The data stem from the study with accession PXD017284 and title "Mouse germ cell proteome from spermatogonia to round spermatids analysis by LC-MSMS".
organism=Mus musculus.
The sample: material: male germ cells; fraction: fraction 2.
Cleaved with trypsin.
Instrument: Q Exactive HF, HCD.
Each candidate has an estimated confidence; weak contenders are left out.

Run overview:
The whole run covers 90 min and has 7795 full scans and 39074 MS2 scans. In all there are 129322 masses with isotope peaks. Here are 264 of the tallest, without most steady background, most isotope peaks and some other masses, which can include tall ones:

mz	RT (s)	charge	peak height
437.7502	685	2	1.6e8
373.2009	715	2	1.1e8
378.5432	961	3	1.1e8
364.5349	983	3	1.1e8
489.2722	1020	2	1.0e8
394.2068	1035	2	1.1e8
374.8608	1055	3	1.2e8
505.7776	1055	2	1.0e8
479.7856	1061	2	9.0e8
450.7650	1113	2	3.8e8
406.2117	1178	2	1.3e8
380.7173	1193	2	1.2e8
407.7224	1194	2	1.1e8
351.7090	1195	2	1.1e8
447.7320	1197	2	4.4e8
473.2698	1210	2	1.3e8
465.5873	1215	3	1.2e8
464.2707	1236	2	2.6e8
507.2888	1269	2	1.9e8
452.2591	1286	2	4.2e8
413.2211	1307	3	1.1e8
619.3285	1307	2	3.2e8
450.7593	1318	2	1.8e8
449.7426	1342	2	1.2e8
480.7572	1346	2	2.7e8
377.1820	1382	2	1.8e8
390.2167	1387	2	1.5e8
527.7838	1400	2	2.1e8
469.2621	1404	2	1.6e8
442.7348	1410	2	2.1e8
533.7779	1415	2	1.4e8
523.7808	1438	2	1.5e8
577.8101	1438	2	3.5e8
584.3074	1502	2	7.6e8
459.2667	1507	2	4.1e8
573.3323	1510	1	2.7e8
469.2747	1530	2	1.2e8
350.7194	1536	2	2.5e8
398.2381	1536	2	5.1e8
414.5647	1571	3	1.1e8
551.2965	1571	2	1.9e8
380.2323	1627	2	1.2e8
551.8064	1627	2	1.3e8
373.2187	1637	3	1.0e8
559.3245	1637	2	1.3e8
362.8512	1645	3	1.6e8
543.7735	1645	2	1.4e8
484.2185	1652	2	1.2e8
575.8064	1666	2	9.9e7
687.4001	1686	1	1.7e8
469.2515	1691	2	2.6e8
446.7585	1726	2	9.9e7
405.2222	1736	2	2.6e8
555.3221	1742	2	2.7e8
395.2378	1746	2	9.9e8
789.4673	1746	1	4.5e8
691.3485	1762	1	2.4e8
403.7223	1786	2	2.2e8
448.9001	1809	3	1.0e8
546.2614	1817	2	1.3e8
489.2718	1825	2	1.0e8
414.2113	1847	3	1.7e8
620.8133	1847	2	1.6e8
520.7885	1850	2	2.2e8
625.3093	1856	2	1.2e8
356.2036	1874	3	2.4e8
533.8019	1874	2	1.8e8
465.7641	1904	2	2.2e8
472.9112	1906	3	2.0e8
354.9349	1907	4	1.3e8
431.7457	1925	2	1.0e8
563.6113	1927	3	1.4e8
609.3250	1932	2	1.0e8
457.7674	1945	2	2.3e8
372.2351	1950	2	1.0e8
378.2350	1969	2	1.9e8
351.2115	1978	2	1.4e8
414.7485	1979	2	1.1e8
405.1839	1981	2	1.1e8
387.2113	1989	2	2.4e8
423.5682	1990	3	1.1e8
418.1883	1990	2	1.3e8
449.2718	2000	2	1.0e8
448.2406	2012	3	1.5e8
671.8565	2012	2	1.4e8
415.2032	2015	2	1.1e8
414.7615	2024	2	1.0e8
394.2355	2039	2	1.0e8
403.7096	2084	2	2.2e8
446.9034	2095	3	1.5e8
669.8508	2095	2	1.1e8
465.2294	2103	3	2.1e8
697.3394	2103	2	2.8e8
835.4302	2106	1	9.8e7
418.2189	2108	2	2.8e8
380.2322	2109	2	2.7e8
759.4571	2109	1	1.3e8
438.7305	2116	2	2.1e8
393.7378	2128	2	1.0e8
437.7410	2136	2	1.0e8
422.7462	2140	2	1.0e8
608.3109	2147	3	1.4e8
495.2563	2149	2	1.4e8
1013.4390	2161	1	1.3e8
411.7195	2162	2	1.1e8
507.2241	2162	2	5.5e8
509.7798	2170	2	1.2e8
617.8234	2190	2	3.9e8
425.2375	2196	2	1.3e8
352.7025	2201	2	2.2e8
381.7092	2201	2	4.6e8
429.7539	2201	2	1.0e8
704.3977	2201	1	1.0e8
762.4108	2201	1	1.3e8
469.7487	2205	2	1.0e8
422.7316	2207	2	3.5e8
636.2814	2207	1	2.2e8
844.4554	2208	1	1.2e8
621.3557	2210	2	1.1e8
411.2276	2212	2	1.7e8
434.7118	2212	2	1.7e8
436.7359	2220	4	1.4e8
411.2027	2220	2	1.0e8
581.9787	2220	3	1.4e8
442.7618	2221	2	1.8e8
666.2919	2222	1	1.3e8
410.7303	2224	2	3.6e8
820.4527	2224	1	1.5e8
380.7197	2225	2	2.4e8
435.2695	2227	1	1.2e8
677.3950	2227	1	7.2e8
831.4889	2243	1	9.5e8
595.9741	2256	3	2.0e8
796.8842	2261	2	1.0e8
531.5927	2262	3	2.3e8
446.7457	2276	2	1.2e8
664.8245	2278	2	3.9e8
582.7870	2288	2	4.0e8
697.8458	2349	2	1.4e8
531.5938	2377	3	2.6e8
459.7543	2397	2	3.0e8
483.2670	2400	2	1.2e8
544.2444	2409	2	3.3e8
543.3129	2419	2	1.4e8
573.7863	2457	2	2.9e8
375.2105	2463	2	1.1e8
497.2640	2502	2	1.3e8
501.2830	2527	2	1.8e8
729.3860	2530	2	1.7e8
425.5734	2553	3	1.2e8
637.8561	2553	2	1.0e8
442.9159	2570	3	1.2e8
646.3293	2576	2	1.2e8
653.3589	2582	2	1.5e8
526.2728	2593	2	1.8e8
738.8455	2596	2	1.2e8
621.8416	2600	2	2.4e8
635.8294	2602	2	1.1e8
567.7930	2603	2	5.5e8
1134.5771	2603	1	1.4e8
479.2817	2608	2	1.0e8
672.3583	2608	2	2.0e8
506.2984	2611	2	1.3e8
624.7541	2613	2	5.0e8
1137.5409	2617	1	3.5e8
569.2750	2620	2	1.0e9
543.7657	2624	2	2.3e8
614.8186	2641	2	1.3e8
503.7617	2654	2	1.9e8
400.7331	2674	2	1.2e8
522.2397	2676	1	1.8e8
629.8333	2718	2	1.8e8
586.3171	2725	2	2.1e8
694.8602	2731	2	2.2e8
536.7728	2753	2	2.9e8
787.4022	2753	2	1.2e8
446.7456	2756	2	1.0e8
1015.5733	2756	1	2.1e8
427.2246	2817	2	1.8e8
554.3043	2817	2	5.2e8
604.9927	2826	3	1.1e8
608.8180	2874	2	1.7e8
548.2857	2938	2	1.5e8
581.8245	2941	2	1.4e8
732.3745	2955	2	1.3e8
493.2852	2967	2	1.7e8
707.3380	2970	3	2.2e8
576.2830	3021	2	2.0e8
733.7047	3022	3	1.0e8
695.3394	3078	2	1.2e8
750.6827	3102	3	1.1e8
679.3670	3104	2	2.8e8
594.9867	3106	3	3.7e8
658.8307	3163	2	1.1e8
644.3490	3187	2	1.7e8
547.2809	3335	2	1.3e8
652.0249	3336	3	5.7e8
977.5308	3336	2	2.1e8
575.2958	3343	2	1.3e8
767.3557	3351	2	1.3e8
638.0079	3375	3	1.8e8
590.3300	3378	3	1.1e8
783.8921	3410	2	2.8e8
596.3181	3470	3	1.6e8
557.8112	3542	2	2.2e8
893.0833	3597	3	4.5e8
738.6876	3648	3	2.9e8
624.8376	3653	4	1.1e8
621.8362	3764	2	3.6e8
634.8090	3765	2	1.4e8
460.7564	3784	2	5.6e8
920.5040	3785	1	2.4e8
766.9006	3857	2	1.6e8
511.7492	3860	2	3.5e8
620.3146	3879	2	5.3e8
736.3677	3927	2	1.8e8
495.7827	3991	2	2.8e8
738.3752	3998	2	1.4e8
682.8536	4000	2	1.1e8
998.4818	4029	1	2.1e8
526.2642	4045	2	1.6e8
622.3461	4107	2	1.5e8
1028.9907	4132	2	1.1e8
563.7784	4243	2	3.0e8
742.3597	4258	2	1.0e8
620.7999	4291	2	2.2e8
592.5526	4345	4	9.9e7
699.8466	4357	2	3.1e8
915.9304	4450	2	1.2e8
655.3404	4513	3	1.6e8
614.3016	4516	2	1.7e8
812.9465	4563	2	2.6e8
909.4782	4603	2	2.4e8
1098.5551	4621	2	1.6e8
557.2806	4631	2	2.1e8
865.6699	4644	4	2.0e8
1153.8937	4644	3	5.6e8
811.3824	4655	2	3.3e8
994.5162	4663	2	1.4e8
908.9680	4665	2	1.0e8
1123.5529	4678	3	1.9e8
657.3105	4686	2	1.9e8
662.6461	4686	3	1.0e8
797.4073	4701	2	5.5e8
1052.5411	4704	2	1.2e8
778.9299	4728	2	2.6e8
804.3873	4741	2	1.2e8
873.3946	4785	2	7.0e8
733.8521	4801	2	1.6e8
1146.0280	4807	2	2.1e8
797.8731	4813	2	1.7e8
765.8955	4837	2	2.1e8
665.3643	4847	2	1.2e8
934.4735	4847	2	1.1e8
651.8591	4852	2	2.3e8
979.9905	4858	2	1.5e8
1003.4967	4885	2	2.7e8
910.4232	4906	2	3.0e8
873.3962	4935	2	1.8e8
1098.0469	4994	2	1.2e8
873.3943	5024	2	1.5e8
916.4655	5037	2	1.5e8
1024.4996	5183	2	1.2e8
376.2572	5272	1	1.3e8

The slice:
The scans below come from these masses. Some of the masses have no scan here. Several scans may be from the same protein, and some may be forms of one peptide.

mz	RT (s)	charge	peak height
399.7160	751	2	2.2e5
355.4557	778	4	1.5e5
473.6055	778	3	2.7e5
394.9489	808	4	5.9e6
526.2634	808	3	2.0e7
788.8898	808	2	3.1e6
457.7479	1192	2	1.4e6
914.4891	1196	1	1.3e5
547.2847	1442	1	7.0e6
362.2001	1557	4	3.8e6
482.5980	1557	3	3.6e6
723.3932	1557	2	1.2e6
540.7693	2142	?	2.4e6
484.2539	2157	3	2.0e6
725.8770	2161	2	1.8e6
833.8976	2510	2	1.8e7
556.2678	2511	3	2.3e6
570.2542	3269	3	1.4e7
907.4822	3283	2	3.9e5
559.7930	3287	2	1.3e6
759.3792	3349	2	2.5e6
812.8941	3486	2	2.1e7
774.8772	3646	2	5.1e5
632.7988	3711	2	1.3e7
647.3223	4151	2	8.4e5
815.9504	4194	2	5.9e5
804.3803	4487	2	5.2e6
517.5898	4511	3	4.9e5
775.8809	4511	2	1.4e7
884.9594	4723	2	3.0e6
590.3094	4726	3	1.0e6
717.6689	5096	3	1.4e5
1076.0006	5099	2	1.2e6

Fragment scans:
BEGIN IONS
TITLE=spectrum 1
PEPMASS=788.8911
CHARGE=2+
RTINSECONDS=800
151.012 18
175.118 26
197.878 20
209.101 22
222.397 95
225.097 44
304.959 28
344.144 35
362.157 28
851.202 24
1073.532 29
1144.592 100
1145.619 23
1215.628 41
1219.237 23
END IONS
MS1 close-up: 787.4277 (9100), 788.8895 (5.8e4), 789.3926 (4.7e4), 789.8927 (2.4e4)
What each peak is: {"175.118": "y1 +R", "1144.592": "y12", "1215.628": "y13 +A", "225.097": "b2 +SH", "362.157": "b3 +H", "344.144": "b3-H2O", "209.101": "int. HA"}
Ranking:
- SHHAASTTTAPTPAAR (90%)

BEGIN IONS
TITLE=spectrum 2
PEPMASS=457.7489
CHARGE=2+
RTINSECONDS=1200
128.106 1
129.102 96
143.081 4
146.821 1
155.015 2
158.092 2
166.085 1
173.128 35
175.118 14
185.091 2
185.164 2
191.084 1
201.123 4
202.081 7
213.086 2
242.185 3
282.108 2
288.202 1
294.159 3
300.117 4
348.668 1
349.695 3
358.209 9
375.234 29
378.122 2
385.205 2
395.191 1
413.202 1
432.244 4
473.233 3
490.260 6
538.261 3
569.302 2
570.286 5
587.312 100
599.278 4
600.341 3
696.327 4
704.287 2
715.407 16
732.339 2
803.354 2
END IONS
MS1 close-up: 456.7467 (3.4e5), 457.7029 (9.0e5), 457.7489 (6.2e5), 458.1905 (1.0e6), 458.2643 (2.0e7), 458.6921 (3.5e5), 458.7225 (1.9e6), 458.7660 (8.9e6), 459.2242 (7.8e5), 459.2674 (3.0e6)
What each peak is: {"432.244": "y4", "600.341": "y6 +PA", "202.081": "b2 +SN", "129.102": "y1-H2O", "395.191": "b4-NH3"}
Ranking:
- SNLPAPSTK (90%)

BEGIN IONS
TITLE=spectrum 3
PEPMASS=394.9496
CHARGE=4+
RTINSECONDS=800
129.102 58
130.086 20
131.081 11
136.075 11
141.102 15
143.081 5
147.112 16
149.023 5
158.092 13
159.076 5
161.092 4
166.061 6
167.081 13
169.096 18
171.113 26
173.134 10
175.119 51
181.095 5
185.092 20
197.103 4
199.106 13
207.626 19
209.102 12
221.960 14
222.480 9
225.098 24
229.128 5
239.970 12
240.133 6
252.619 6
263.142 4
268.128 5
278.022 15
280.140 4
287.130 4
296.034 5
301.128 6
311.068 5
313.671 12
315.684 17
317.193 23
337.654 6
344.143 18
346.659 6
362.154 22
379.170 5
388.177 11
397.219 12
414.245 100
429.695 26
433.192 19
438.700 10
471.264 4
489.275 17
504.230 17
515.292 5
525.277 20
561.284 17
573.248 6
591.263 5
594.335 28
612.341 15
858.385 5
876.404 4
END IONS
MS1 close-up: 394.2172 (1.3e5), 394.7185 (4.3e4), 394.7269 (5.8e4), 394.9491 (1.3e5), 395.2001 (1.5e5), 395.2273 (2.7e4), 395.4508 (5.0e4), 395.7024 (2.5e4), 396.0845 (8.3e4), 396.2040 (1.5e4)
The same neutral mass as scan 1, at another charge and at about the same time. The peaks in common include scan 1's b2, b3 and y1.
What each peak is: {"175.119": "y1 +R", "317.193": "y3 +AA", "414.245": "y4 +P", "207.626": "y4(2+)", "515.292": "y5 +T", "612.341": "y6 +P", "225.098": "b2 +SH", "362.154": "b3 +H", "433.192": "b4 +A", "504.230": "b5 +A", "252.619": "b5(2+)", "591.263": "b6 +S", "346.659": "b7(2+) +T", "158.092": "y1-NH3", "229.128": "y2-NH3", "397.219": "y4-NH3", "594.335": "y6-H2O", "344.143": "b3-H2O", "573.248": "b6-H2O", "287.130": "b6-H2O(2+)", "337.654": "b7-H2O(2+)", "388.177": "b8-H2O(2+)", "876.404": "b9-H2O", "438.700": "b9-H2O(2+)", "197.103": "a2", "131.081": "int. AS-CO", "141.102": "int. AP-CO", "143.081": "int. AA", "159.076": "int. AS", "169.096": "int. AP", "171.113": "int. PT-CO", "181.095": "int. PT-H2O", "199.106": "int. PT", "209.102": "int. HA", "240.133": "int. PAA", "280.140": "int. HAA"}
Ranking:
- SHHAASTTTAPTPAAR (99%)

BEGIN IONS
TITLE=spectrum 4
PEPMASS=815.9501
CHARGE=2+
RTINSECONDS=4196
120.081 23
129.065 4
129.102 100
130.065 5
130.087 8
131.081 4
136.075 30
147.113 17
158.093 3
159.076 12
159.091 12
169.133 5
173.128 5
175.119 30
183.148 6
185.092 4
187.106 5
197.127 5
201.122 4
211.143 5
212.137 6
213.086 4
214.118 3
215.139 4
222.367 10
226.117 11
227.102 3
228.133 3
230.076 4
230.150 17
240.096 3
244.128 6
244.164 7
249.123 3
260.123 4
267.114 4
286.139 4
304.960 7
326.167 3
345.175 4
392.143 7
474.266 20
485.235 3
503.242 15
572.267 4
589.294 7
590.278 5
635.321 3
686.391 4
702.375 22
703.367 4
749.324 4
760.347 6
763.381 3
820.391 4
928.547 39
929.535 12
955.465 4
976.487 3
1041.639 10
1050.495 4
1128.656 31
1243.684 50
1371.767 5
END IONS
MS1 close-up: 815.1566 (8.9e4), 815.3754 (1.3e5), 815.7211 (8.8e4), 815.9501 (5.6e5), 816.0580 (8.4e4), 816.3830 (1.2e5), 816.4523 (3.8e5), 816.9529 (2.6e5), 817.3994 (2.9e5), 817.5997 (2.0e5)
What each peak is: {"175.119": "y1 +R", "474.266": "y4 +ELG", "589.294": "y5 +D", "702.375": "y6 +I", "928.547": "y8 +II", "1041.639": "y9 +L", "1128.656": "y10 +S", "1243.684": "y11 +D", "1371.767": "y12 +K", "686.391": "y12(2+)", "159.076": "b2 +SA", "260.123": "b3 +T", "503.242": "b5 +KD", "590.278": "b6 +S", "703.367": "b7 +L", "929.535": "b9 +II", "158.093": "y1-NH3", "485.235": "b5-H2O", "572.267": "b6-H2O", "635.321": "b12-NH3(2+)", "131.081": "a2", "173.128": "int. SL-CO", "201.122": "int. SL", "212.137": "int. TK-H2O", "230.150": "int. TK", "244.128": "int. KD", "345.175": "int. TKD"}
Ranking:
- SATKDSLIIIDELGR (99%)

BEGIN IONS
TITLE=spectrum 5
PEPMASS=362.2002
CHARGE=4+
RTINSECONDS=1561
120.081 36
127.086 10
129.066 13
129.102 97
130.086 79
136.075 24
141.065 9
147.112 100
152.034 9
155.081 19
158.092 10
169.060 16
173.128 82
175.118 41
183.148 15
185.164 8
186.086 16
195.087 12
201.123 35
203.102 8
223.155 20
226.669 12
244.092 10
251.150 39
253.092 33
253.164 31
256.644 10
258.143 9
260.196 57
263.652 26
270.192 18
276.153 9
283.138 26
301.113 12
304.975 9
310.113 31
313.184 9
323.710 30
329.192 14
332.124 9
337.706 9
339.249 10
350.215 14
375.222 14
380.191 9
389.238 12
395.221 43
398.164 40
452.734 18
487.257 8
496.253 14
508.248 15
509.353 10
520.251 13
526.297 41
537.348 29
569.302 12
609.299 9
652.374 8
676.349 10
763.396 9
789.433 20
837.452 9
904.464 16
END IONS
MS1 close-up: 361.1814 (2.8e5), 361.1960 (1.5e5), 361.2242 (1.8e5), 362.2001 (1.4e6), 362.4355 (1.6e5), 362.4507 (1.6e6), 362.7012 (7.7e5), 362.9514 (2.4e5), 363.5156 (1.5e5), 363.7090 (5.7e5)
What each peak is: {"147.112": "y1 +K", "260.196": "y2 +I", "375.222": "y3 +D", "256.644": "y4(2+) +H", "569.302": "y5 +G", "350.215": "y9(3+)", "155.081": "b2 +PG", "283.138": "b3 +Q", "398.164": "b4 +D", "129.102": "y1-H2O", "130.086": "y1-NH3", "276.153": "y5-H2O(2+)", "127.086": "a2", "301.113": "int. GQD", "310.113": "int. GHD", "520.251": "int. PIGHD"}
Ranking:
- PGQDIRPIGHDIK (99%)

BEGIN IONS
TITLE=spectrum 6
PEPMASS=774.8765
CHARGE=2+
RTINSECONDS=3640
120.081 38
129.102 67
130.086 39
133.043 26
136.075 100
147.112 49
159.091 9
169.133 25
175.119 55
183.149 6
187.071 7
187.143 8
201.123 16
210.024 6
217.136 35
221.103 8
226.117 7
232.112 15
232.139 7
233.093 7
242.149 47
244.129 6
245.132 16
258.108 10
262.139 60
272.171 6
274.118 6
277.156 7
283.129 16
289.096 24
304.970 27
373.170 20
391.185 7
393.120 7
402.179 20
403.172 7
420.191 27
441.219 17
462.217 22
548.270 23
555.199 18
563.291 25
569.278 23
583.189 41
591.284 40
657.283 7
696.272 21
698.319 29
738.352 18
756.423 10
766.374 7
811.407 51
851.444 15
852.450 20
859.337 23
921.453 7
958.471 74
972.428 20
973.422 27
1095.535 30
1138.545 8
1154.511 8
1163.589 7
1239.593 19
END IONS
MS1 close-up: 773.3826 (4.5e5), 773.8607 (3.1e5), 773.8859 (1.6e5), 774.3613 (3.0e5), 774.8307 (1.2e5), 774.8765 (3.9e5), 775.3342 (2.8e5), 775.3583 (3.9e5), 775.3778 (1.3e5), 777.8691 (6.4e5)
What each peak is: {"175.119": "y1 +R", "441.219": "y3 +HE", "569.278": "y4 +Q", "698.319": "y5 +E", "811.407": "y6 +L", "958.471": "y7 +F", "1095.535": "y8 +H", "548.270": "y8(2+)", "591.284": "b5", "738.352": "b6 +F", "851.444": "b7 +L", "563.291": "a5", "766.374": "p-NH3(2+)", "120.081": "F immonium"}
Ranking:
- [Gln->pyro-Glu]-QTLQHFLEQHER (99%)

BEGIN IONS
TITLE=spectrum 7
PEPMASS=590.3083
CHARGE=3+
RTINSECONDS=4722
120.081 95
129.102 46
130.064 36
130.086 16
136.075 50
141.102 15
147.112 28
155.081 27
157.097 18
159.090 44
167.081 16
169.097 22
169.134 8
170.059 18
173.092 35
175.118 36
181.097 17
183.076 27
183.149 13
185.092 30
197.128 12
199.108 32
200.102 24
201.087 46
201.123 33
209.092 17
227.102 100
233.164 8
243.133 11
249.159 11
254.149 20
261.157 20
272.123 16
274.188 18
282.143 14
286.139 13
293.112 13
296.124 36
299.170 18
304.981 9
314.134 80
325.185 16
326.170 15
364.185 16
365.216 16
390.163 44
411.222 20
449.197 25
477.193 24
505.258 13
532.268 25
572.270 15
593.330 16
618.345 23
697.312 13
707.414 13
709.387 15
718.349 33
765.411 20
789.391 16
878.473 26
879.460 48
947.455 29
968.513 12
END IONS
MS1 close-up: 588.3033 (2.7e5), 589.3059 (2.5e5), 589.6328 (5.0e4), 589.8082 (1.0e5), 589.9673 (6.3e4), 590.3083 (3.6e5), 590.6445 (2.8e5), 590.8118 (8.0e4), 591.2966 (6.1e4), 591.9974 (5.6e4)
What each peak is: {"175.118": "y1 +R", "274.188": "y2 +V", "532.268": "y4 +EE", "718.349": "y5 +W", "789.391": "y6 +A", "947.455": "y8 +GT", "200.102": "b2 +QA", "299.170": "b3 +V", "709.387": "b7", "183.076": "b2-NH3", "282.143": "b3-NH3", "159.090": "W immonium"}
Ranking:
- QAVPALELGTAWEEVR (99%)

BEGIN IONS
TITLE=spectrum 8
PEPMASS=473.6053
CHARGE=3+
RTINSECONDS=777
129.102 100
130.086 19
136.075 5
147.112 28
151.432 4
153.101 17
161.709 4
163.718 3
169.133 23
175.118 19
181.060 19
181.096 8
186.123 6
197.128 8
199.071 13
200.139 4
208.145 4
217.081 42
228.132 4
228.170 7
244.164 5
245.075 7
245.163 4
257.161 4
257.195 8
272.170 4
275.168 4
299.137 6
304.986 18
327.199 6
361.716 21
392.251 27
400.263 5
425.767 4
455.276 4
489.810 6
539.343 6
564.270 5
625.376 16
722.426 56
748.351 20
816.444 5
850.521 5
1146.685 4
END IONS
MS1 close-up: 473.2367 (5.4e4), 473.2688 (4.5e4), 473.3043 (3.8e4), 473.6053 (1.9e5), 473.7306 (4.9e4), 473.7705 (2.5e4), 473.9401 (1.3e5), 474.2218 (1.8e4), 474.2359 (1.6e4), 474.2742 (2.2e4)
What each peak is: {"175.118": "y1 +R", "272.170": "y2 +P", "400.263": "y3 +K", "625.376": "y5 +PQ", "722.426": "y6 +P", "361.716": "y6(2+)", "850.521": "y7 +K", "425.767": "y7(2+)", "489.810": "y8(2+) +K", "539.343": "y9(2+) +V", "392.251": "y10(3+) +P", "245.075": "b2 +DE", "217.081": "a2"}
Ranking:
- DEPVKKPPQKPR (99%)

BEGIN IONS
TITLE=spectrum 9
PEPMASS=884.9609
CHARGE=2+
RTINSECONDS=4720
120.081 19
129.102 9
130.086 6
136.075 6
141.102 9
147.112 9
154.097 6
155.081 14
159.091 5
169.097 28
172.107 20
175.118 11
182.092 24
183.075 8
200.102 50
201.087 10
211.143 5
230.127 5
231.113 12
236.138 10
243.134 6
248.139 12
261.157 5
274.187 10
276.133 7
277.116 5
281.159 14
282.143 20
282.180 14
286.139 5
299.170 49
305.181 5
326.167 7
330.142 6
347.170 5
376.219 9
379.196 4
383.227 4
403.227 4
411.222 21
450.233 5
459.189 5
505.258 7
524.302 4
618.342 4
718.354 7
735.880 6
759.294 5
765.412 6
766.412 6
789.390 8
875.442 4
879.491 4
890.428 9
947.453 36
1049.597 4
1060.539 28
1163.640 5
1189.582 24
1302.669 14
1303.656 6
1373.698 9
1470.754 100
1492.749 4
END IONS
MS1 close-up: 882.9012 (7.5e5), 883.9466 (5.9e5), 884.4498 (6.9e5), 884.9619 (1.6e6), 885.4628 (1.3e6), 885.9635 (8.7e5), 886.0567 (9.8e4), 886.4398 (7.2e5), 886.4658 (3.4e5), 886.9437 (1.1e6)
Same neutral mass as scan 7, in a different charge state and at about the same time. The peaks in common include scan 7's b2, b3, y1, y2, y5, y6 and y8.
What each peak is: {"175.118": "y1 +R", "274.187": "y2 +V", "403.227": "y3 +E", "718.354": "y5 +WE", "789.390": "y6 +A", "890.428": "y7 +T", "947.453": "y8 +G", "1060.539": "y9 +L", "1189.582": "y10 +E", "1302.669": "y11 +L", "1373.698": "y12 +A", "1470.754": "y13 +P", "735.880": "y13(2+)", "200.102": "b2 +QA", "299.170": "b3 +V", "879.491": "b9", "182.092": "b2-H2O", "183.075": "b2-NH3", "281.159": "b3-H2O", "282.143": "b3-NH3", "379.196": "b4-NH3", "450.233": "b5-NH3", "172.107": "a2", "141.102": "int. PA-CO", "169.097": "int. PA", "243.134": "int. LE", "282.180": "int. PAL", "411.222": "int. PALE", "524.302": "int. PALEL", "159.091": "W immonium"}
Ranking:
- QAVPALELGTAWEEVR (99%)

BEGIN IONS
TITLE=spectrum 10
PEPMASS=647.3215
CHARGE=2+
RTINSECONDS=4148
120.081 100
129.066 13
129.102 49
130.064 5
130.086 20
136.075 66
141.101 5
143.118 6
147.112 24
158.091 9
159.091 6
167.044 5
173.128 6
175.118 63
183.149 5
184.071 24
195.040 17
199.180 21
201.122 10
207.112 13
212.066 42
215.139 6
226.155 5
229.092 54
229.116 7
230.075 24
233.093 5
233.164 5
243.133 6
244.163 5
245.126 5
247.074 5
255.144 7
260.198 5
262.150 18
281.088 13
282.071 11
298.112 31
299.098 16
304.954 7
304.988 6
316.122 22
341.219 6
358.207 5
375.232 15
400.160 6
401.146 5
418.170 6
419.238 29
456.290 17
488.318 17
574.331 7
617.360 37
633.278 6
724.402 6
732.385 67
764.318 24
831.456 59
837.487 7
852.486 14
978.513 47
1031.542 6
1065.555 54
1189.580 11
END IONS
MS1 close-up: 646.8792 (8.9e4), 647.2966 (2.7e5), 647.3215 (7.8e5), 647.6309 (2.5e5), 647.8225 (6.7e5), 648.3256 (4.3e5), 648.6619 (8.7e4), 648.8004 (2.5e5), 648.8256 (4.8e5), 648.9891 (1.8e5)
What each peak is: {"175.118": "y1 +R", "262.150": "y2 +S", "375.232": "y3 +I", "488.318": "y4 +I", "617.360": "y5 +E", "732.385": "y6 +N[Deamidated]", "831.456": "y7 +V", "978.513": "y8 +F", "1065.555": "y9 +S", "229.092": "b2 +NN", "316.122": "b3 +S", "158.091": "y1-NH3", "245.126": "y2-NH3", "358.207": "y3-NH3", "212.066": "b2-NH3", "298.112": "b3-H2O", "299.098": "b3-NH3", "173.128": "int. IS-CO", "201.122": "int. IS", "215.139": "int. EI-CO", "243.133": "int. EI", "120.081": "F immonium"}
Ranking:
- NNSFVN[Deamidated]EIISR (99%)

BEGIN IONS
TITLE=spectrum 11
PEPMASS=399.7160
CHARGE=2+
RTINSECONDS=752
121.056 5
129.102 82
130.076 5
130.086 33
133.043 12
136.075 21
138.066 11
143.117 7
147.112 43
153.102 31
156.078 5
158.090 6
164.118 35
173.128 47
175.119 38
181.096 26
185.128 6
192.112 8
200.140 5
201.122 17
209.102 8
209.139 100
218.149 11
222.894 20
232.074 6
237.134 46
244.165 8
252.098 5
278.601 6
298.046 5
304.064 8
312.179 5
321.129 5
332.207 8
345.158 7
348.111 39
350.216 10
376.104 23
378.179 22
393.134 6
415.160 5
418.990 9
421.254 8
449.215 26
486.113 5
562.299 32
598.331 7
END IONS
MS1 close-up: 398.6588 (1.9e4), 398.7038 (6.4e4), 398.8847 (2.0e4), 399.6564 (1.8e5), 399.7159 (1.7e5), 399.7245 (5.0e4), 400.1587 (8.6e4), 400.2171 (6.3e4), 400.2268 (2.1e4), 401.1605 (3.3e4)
What each peak is: {"147.112": "y1 +K", "218.149": "y2 +A", "378.179": "y3 +C[Carbamidomethyl]", "449.215": "y4 +A", "562.299": "y5 +I", "237.134": "b2 +HV", "350.216": "b3 +I", "421.254": "b4 +A", "129.102": "y1-H2O", "130.086": "y1-NH3", "200.140": "y2-H2O", "201.122": "y2-NH3", "332.207": "b3-H2O", "209.139": "a2", "185.128": "int. IA", "232.074": "int. AC[Carbamidomethyl]", "345.158": "int. IAC[Carbamidomethyl]", "133.043": "C(cam) immonium"}
Ranking:
- HVIAC[Carbamidomethyl]AK (99%)

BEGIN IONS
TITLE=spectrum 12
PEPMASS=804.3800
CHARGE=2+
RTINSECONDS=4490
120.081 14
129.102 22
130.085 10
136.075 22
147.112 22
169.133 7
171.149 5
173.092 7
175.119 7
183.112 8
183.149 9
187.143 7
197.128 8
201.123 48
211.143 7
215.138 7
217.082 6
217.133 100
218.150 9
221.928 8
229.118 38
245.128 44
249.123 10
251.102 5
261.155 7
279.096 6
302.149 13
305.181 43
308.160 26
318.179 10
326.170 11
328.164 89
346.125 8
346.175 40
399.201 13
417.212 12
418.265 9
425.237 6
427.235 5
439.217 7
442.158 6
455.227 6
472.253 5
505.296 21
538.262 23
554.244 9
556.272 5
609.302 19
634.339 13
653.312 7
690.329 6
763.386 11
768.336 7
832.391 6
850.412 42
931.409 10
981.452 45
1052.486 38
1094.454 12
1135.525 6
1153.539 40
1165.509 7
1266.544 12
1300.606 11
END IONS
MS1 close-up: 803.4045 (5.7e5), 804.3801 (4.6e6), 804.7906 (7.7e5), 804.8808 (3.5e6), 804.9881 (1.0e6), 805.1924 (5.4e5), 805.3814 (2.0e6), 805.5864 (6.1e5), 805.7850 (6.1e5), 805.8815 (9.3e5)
What each peak is: {"147.112": "y1 +K", "218.150": "y2 +A", "305.181": "y3 +S", "418.265": "y4 +I", "505.296": "y5 +S", "634.339": "y6 +E", "763.386": "y7 +E", "850.412": "y8 +S", "981.452": "y9 +M", "1052.486": "y10 +A", "1153.539": "y11 +T", "1300.606": "y12 +F", "308.160": "b3 +[Gln->pyro-Glu]-QVP", "455.227": "b4 +F", "556.272": "b5 +T", "129.102": "y1-H2O", "130.085": "y1-NH3", "201.123": "y2-NH3", "1135.525": "y11-H2O", "690.329": "y13-H2O(2+)", "538.262": "b5-H2O", "609.302": "b6-H2O", "183.112": "a2", "427.235": "a4", "169.133": "int. VP-CO", "173.092": "int. TA", "197.128": "int. VP", "217.082": "int. SE", "217.133": "int. PF-CO", "245.128": "int. PF", "249.123": "int. FT", "328.164": "int. PFT-H2O", "346.125": "int. SEE", "346.175": "int. PFT", "417.212": "int. PFTA", "120.081": "F immonium"}
Ranking:
- [Gln->pyro-Glu]-QVPFTAMSEESISAK (99%)

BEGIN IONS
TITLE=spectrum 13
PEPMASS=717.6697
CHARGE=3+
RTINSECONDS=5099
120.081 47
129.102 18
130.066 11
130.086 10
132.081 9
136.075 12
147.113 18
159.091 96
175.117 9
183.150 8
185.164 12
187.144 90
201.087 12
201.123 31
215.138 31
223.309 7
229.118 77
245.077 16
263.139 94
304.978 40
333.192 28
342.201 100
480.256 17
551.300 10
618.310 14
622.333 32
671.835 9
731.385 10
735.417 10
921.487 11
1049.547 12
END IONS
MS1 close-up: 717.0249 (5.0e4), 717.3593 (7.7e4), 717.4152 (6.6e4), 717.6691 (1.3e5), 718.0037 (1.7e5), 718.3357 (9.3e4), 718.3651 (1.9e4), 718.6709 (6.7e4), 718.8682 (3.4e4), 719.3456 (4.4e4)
What each peak is: {"147.113": "y1 +K", "333.192": "y2 +W", "480.256": "y3 +F", "551.300": "y4 +A", "622.333": "y5 +A", "735.417": "y6 +L", "921.487": "y7 +W", "1049.547": "y9 +GA", "215.138": "b2 +TL", "129.102": "y1-H2O", "130.086": "y1-NH3", "187.144": "a2", "201.087": "int. EA", "245.077": "int. DE", "120.081": "F immonium", "159.091": "W immonium"}
Ranking:
- TLADEDEAEQGAWLAAFWK (99%)

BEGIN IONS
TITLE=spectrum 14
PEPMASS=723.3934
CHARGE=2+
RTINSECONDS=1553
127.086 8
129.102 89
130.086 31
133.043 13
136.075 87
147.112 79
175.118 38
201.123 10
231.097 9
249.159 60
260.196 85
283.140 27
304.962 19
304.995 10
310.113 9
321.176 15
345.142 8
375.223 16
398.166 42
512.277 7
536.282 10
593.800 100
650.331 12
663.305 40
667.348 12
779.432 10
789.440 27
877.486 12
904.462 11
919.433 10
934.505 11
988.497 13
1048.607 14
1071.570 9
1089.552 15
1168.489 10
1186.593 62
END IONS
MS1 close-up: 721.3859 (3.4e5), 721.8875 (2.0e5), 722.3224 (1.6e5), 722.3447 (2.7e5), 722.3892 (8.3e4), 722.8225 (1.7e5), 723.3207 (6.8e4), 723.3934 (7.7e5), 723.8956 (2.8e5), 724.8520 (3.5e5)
Same neutral mass as scan 5, at another charge and at about the same time. Recurring here: that scan's b3, b4, y1, y2 and y3.
What each peak is: {"147.112": "y1 +K", "260.196": "y2 +I", "375.223": "y3 +D", "512.277": "y4 +H", "779.432": "y7 +PIG", "1048.607": "y9 +IR", "283.140": "b3 +PGQ", "398.166": "b4 +D", "667.348": "b6 +IR", "877.486": "b8 +PI", "934.505": "b9 +G", "1071.570": "b10 +H", "536.282": "b10(2+)", "1186.593": "b11 +D", "593.800": "b11(2+)", "650.331": "b12(2+) +I", "129.102": "y1-H2O", "130.086": "y1-NH3", "127.086": "a2", "310.113": "int. GHD"}
Ranking:
- PGQDIRPIGHDIK (99%)

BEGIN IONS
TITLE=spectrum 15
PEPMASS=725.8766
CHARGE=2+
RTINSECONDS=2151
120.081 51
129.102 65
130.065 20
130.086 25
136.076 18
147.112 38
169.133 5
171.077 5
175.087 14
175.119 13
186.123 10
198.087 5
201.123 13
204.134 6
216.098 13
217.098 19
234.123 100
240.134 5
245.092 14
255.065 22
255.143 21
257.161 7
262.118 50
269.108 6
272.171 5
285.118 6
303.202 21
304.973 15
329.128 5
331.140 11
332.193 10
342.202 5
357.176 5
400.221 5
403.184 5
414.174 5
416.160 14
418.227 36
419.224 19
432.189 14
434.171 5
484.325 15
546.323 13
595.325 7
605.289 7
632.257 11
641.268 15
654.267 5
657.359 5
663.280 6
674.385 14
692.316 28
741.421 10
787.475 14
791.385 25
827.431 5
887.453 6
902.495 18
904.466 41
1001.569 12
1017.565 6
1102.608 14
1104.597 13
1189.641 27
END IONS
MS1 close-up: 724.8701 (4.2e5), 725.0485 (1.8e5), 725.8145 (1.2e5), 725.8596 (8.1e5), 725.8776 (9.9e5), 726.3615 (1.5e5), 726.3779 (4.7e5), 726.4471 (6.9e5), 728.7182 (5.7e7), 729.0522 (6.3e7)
What each peak is: {"147.112": "y1 +K", "303.202": "y3 +GV", "418.227": "y4 +N[Deamidated]", "546.323": "y5 +K", "674.385": "y6 +Q", "902.495": "y8 +DI", "1001.569": "y9 +V", "1102.608": "y10 +T", "1189.641": "y11 +S", "595.325": "y11(2+)", "262.118": "b2 +NF", "129.102": "y1-H2O", "130.086": "y1-NH3", "400.221": "y4-H2O", "657.359": "y6-NH3", "245.092": "b2-NH3", "331.140": "b3-H2O", "432.189": "b4-H2O", "234.123": "a2", "201.123": "int. TV", "257.161": "int. QK", "357.176": "int. DIQ", "403.184": "int. STVD", "120.081": "F immonium"}
Ranking:
- NFSTVDIQKN[Deamidated]GVK (99%)

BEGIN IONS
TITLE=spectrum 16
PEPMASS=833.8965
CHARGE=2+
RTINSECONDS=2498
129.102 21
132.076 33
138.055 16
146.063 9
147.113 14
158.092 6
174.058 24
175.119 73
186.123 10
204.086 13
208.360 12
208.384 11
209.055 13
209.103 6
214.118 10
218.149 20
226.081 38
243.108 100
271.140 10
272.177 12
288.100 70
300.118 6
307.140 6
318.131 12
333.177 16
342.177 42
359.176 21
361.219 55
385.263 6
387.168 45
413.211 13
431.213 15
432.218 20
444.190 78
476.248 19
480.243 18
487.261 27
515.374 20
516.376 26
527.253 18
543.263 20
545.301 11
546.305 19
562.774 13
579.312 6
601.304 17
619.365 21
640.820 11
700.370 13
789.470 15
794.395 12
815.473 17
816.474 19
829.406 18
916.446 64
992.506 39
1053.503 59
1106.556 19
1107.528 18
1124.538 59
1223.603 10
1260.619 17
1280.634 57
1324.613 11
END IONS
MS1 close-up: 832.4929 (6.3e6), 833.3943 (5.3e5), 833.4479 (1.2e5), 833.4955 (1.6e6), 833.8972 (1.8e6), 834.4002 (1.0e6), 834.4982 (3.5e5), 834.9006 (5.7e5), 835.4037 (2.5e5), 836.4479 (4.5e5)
What each peak is: {"175.119": "y1 +R", "487.261": "y4 +PNT", "601.304": "y5 +N", "700.370": "y6 +V", "829.406": "y7 +E", "916.446": "y8 +S", "1053.503": "y9 +H", "527.253": "y9(2+)", "1124.538": "y10 +A", "562.774": "y10(2+)", "1223.603": "y11 +V", "1280.634": "y12 +G", "640.820": "y12(2+)", "174.058": "b1 +[Acetyl]-M", "288.100": "b2 +N", "387.168": "b3 +V", "444.190": "b4 +G", "543.263": "b5 +V", "158.092": "y1-NH3", "146.063": "a1", "359.176": "a3", "186.123": "int. NV-CO", "209.103": "int. AH", "214.118": "int. NV", "271.140": "int. NVG"}
Ranking:
- [Acetyl]-MNVGVAHSEVNPNTR (99%)

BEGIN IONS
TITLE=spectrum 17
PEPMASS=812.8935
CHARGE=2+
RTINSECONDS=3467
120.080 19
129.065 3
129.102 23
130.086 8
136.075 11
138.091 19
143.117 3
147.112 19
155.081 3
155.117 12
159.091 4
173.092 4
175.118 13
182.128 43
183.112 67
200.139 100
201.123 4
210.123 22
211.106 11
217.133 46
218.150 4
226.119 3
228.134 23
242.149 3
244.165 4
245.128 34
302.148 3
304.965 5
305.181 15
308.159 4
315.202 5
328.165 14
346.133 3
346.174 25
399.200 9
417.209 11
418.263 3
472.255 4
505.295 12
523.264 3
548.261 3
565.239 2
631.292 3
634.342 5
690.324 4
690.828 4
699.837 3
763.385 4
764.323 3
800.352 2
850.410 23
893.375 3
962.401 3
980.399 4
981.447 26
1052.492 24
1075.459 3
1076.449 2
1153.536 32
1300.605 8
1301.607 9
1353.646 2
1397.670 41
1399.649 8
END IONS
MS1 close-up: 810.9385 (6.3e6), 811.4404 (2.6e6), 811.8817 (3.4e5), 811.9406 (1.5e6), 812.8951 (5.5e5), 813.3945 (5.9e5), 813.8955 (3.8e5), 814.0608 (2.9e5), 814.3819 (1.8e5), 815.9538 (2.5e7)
Compared with scan 12, this peptide measures about 17.03 Da heavier. The peaks in common include scan 12's y5, y6, y7, y8, y9, y10, y11 and y12. Moved by the same mass: scan 12's b4 to 472.255.
What each peak is: {"147.112": "y1 +K", "218.150": "y2 +A", "305.181": "y3 +S", "418.263": "y4 +I", "505.295": "y5 +S", "634.342": "y6 +E", "763.385": "y7 +E", "850.410": "y8 +S", "981.447": "y9 +M", "1052.492": "y10 +A", "1153.536": "y11 +T", "1300.605": "y12 +F", "1397.670": "y13 +P", "228.134": "b2 +QV", "472.255": "b4 +PF", "129.102": "y1-H2O", "130.086": "y1-NH3", "201.123": "y2-NH3", "690.324": "y13-H2O(2+)", "690.828": "y13-NH3(2+)", "210.123": "b2-H2O", "211.106": "b2-NH3", "308.159": "b3-NH3", "200.139": "a2", "155.081": "int. TA-H2O", "173.092": "int. TA", "217.133": "int. PF-CO", "245.128": "int. PF", "328.165": "int. PFT-H2O", "346.174": "int. PFT", "417.209": "int. PFTA", "120.080": "F immonium", "1301.607": "y12+i"}
Ranking:
- QVPFTAMSEESISAK (99%)

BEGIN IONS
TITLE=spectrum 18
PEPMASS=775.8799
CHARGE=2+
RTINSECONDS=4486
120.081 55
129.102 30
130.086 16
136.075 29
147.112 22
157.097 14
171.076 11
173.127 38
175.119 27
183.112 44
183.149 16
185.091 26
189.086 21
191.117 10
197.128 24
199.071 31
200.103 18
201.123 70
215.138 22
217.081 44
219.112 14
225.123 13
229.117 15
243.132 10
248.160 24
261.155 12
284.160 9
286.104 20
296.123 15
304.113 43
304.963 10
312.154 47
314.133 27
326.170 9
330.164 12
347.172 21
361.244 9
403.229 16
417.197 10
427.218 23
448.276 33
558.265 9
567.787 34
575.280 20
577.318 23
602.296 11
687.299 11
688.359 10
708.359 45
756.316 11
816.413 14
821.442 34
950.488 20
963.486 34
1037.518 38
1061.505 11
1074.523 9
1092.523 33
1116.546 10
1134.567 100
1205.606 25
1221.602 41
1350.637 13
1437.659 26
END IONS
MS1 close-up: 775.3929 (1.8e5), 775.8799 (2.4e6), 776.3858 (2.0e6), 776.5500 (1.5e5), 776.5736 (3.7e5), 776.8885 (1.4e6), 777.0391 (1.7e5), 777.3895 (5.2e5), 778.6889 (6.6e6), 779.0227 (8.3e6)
What each peak is: {"147.112": "y1 +K", "248.160": "y2 +T", "361.244": "y3 +L", "448.276": "y4 +S", "577.318": "y5 +E", "708.359": "y6 +M", "821.442": "y7 +I", "950.488": "y8 +E", "1037.518": "y9 +S", "1134.567": "y10 +P", "567.787": "y10(2+)", "1221.602": "y11 +S", "1350.637": "y12 +E", "1437.659": "y13 +S", "201.123": "b2 +IS", "330.164": "b3 +E", "417.197": "b4 +S", "129.102": "y1-H2O", "130.086": "y1-NH3", "1116.546": "y10-H2O", "602.296": "y11-H2O(2+)", "183.112": "b2-H2O", "312.154": "b3-H2O", "173.127": "a2", "157.097": "int. SP-CO", "185.091": "int. SP", "189.086": "int. SE-CO", "197.128": "int. LT-H2O", "199.071": "int. SE-H2O", "215.138": "int. LT", "217.081": "int. SE", "225.123": "int. EI-H2O", "243.132": "int. EI", "286.104": "int. SES-H2O", "296.123": "int. ESP-H2O", "304.113": "int. SES", "314.133": "int. ESP", "427.218": "int. PSEI", "687.299": "int. PSEIME"}
Ranking:
- ISESPSEIMESLTK (99%)

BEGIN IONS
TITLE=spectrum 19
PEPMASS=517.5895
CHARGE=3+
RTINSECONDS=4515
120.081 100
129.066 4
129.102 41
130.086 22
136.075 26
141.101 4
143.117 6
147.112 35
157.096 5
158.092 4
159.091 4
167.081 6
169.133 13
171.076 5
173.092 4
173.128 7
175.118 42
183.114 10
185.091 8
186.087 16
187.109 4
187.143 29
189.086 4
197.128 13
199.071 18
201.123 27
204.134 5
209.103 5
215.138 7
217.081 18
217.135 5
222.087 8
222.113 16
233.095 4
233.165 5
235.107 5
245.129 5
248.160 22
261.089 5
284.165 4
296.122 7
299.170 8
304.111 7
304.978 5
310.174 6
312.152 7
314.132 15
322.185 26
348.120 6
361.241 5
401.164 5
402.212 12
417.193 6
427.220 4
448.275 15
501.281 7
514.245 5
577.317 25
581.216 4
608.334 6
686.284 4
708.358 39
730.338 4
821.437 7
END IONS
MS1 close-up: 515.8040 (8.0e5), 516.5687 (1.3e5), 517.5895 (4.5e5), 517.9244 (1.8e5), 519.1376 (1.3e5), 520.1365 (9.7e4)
Same neutral mass as scan 18, in a different charge state and at about the same time. The peaks in common include scan 18's b4, y1, y2, y3, y4, y5, y6 and y7.
What each peak is: {"147.112": "y1 +K", "248.160": "y2 +T", "361.241": "y3 +L", "448.275": "y4 +S", "577.317": "y5 +E", "708.358": "y6 +M", "821.437": "y7 +I", "201.123": "b2 +IS", "417.193": "b4 +ES", "514.245": "b5 +P", "730.338": "b7 +SE", "129.102": "y1-H2O", "130.086": "y1-NH3", "183.114": "b2-H2O", "312.152": "b3-H2O", "173.128": "a2", "296.122": "int. ESP-H2O", "304.111": "int. SES", "314.132": "int. ESP", "348.120": "int. MES", "401.164": "int. SESP", "427.220": "int. PSEI"}
Ranking:
- ISESPSEIMESLTK (99%)

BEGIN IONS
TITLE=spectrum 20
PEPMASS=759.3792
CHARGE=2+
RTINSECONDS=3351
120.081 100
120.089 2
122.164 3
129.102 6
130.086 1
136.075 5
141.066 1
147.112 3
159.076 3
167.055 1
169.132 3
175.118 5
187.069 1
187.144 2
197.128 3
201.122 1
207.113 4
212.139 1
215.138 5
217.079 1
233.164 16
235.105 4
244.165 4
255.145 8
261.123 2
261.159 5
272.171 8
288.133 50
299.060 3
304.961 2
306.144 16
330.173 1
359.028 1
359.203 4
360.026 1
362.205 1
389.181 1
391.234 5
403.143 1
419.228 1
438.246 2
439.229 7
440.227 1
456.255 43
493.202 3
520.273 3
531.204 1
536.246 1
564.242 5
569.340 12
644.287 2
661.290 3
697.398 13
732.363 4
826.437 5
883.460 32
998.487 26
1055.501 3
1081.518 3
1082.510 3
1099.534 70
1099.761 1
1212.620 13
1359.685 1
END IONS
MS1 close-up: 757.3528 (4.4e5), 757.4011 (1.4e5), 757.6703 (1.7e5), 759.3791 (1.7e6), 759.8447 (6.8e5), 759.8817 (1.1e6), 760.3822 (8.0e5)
What each peak is: {"175.118": "y1 +R", "272.171": "y2 +P", "359.203": "y3 +S", "456.255": "y4 +P", "569.340": "y5 +L", "697.398": "y6 +Q", "826.437": "y7 +E", "883.460": "y8 +G", "998.487": "y9 +D", "1099.534": "y10 +T", "1212.620": "y11 +I", "1359.685": "y12 +F", "159.076": "b2 +AS", "306.144": "b3 +F", "419.228": "b4 +I", "520.273": "b5 +T", "255.145": "y2-NH3", "438.246": "y4-H2O", "439.229": "y4-NH3", "1081.518": "y10-H2O", "1082.510": "y10-NH3", "141.066": "b2-H2O", "288.133": "b3-H2O", "391.234": "a4", "187.069": "int. GE", "187.144": "int. IT-CO", "197.128": "int. IT-H2O", "207.113": "int. SF-CO", "215.138": "int. IT", "217.079": "int. TD", "233.164": "int. FI-CO", "235.105": "int. SF", "261.159": "int. FI", "362.205": "int. FIT", "403.143": "int. TDGE", "120.081": "F immonium"}
Ranking:
- ASFITDGEQLPSPR (99%)

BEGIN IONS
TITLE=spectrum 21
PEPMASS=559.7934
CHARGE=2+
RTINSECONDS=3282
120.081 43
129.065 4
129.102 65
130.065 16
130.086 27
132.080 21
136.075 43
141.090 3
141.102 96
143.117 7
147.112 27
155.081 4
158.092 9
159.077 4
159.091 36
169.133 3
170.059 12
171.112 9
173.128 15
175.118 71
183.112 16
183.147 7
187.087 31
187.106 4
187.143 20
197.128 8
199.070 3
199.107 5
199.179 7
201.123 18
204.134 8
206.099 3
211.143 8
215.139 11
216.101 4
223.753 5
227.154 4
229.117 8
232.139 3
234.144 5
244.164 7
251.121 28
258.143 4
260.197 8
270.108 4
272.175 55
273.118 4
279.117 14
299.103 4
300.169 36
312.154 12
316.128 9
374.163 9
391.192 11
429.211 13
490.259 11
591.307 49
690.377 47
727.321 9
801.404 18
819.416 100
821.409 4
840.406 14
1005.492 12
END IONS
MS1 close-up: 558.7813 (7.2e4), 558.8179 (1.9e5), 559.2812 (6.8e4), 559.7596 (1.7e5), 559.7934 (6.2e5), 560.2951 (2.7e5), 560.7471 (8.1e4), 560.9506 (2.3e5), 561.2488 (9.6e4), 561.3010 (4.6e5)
What each peak is: {"175.118": "y1 +R", "391.192": "y3 +TD", "490.259": "y4 +V", "591.307": "y5 +T", "690.377": "y6 +V", "819.416": "y7 +E", "1005.492": "y8 +W", "300.169": "b2 +LW", "429.211": "b3 +E", "158.092": "y1-NH3", "273.118": "y2-NH3", "374.163": "y3-NH3", "801.404": "y7-H2O", "272.175": "a2", "173.128": "int. VT-CO", "183.112": "int. VT-H2O", "201.123": "int. VT", "229.117": "int. EV", "316.128": "int. WE", "159.091": "W immonium"}
Ranking:
- LWEVTVTDR (99%)

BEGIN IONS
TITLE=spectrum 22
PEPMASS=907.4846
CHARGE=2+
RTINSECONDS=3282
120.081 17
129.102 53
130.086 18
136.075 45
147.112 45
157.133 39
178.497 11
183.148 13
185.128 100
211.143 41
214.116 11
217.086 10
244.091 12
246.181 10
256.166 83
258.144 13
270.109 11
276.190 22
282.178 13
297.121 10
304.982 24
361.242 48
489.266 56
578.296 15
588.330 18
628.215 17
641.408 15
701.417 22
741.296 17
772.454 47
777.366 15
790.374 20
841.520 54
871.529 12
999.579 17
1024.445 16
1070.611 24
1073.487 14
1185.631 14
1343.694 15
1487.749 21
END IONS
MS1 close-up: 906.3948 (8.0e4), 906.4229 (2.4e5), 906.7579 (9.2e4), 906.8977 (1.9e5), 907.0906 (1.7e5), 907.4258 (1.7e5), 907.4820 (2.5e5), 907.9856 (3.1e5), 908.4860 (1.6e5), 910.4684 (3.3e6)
What each peak is: {"147.112": "y1 +K", "246.181": "y2 +V", "489.266": "y4 +NE", "588.330": "y5 +V", "701.417": "y6 +L", "772.454": "y7 +A", "871.529": "y8 +V", "999.579": "y9 +Q", "1070.611": "y10 +A", "1185.631": "y11 +D", "1343.694": "y13 +GT", "1487.749": "y15 +GS", "185.128": "b2 +LA", "256.166": "b3 +A", "129.102": "y1-H2O", "130.086": "y1-NH3", "157.133": "a2", "214.116": "int. VN", "244.091": "int. NE"}
Ranking:
- LAAAGSGTDAQVALVNEVK (99%)

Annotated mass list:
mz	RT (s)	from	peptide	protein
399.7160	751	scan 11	HVIAC[Carbamidomethyl]AK	Msh2
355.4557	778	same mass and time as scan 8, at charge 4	DEPVKKPPQKPR	Nemf
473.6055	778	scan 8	DEPVKKPPQKPR	Nemf
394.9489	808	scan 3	SHHAASTTTAPTPAAR	Huwe1
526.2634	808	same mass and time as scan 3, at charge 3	SHHAASTTTAPTPAAR	Huwe1
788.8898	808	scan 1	SHHAASTTTAPTPAAR	Huwe1
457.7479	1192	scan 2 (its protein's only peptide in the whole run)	SNLPAPSTK	Fam135a (rests on one peptide)
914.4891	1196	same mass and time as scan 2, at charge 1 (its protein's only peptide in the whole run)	SNLPAPSTK	Fam135a (rests on one peptide)
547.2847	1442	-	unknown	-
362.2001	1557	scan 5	PGQDIRPIGHDIK	Gphn
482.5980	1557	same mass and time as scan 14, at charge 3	PGQDIRPIGHDIK	Gphn
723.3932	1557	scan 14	PGQDIRPIGHDIK	Gphn
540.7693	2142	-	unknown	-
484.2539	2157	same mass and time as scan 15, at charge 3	NFSTVDIQKN[Deamidated]GVK	Msh2
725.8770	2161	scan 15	NFSTVDIQKN[Deamidated]GVK	Msh2
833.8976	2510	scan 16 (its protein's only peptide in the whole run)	[Acetyl]-MNVGVAHSEVNPNTR	N(6)-L-threonylcarbamoyladenine synthase (A0A087WSK7) (or a close relative) (rests on one peptide)
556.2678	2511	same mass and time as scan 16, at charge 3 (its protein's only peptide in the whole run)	[Acetyl]-MNVGVAHSEVNPNTR	N(6)-L-threonylcarbamoyladenine synthase (A0A087WSK7) (or a close relative) (rests on one peptide)
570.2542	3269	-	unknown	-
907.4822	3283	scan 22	LAAAGSGTDAQVALVNEVK	Huwe1
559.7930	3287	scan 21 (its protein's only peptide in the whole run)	LWEVTVTDR	Nkiras1 (rests on one peptide)
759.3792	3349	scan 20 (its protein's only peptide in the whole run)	ASFITDGEQLPSPR	Amacr (rests on one peptide)
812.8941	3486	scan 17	QVPFTAMSEESISAK	Msh2
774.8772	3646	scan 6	[Gln->pyro-Glu]-QTLQHFLEQHER	Prpf40b
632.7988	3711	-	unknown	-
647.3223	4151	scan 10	NNSFVN[Deamidated]EIISR	Msh2
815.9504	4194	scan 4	SATKDSLIIIDELGR	Msh2
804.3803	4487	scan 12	[Gln->pyro-Glu]-QVPFTAMSEESISAK	Msh2
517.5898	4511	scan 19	ISESPSEIMESLTK	Huwe1
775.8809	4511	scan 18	ISESPSEIMESLTK	Huwe1
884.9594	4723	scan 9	QAVPALELGTAWEEVR	Prpf40b
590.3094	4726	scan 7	QAVPALELGTAWEEVR	Prpf40b
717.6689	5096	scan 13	TLADEDEAEQGAWLAAFWK	Nat10
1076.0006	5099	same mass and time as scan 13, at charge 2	TLADEDEAEQGAWLAAFWK	Nat10

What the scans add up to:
- Scans 1, 3, 18, 19 and 22: 3 peptides of E3 ubiquitin-protein ligase HUWE1 (Huwe1, Q7TMY8). These scans cover residues 232-245, 1084-1099 and 2139-2157 of its 4377 residues.
- Scans 4, 10, 11, 12, 15 and 17: 5 peptides of DNA mismatch repair protein Msh2 (Msh2, P43247). These scans cover residues 538-550, 738-752, 839-845, 893-907 and 919-929 of its 935 residues.
- Scans 6, 7 and 9: 2 peptides of Pre-mRNA-processing factor 40 homolog B (Prpf40b, Q80W14). These scans cover residues 348-359 and 639-654 of its 870 residues.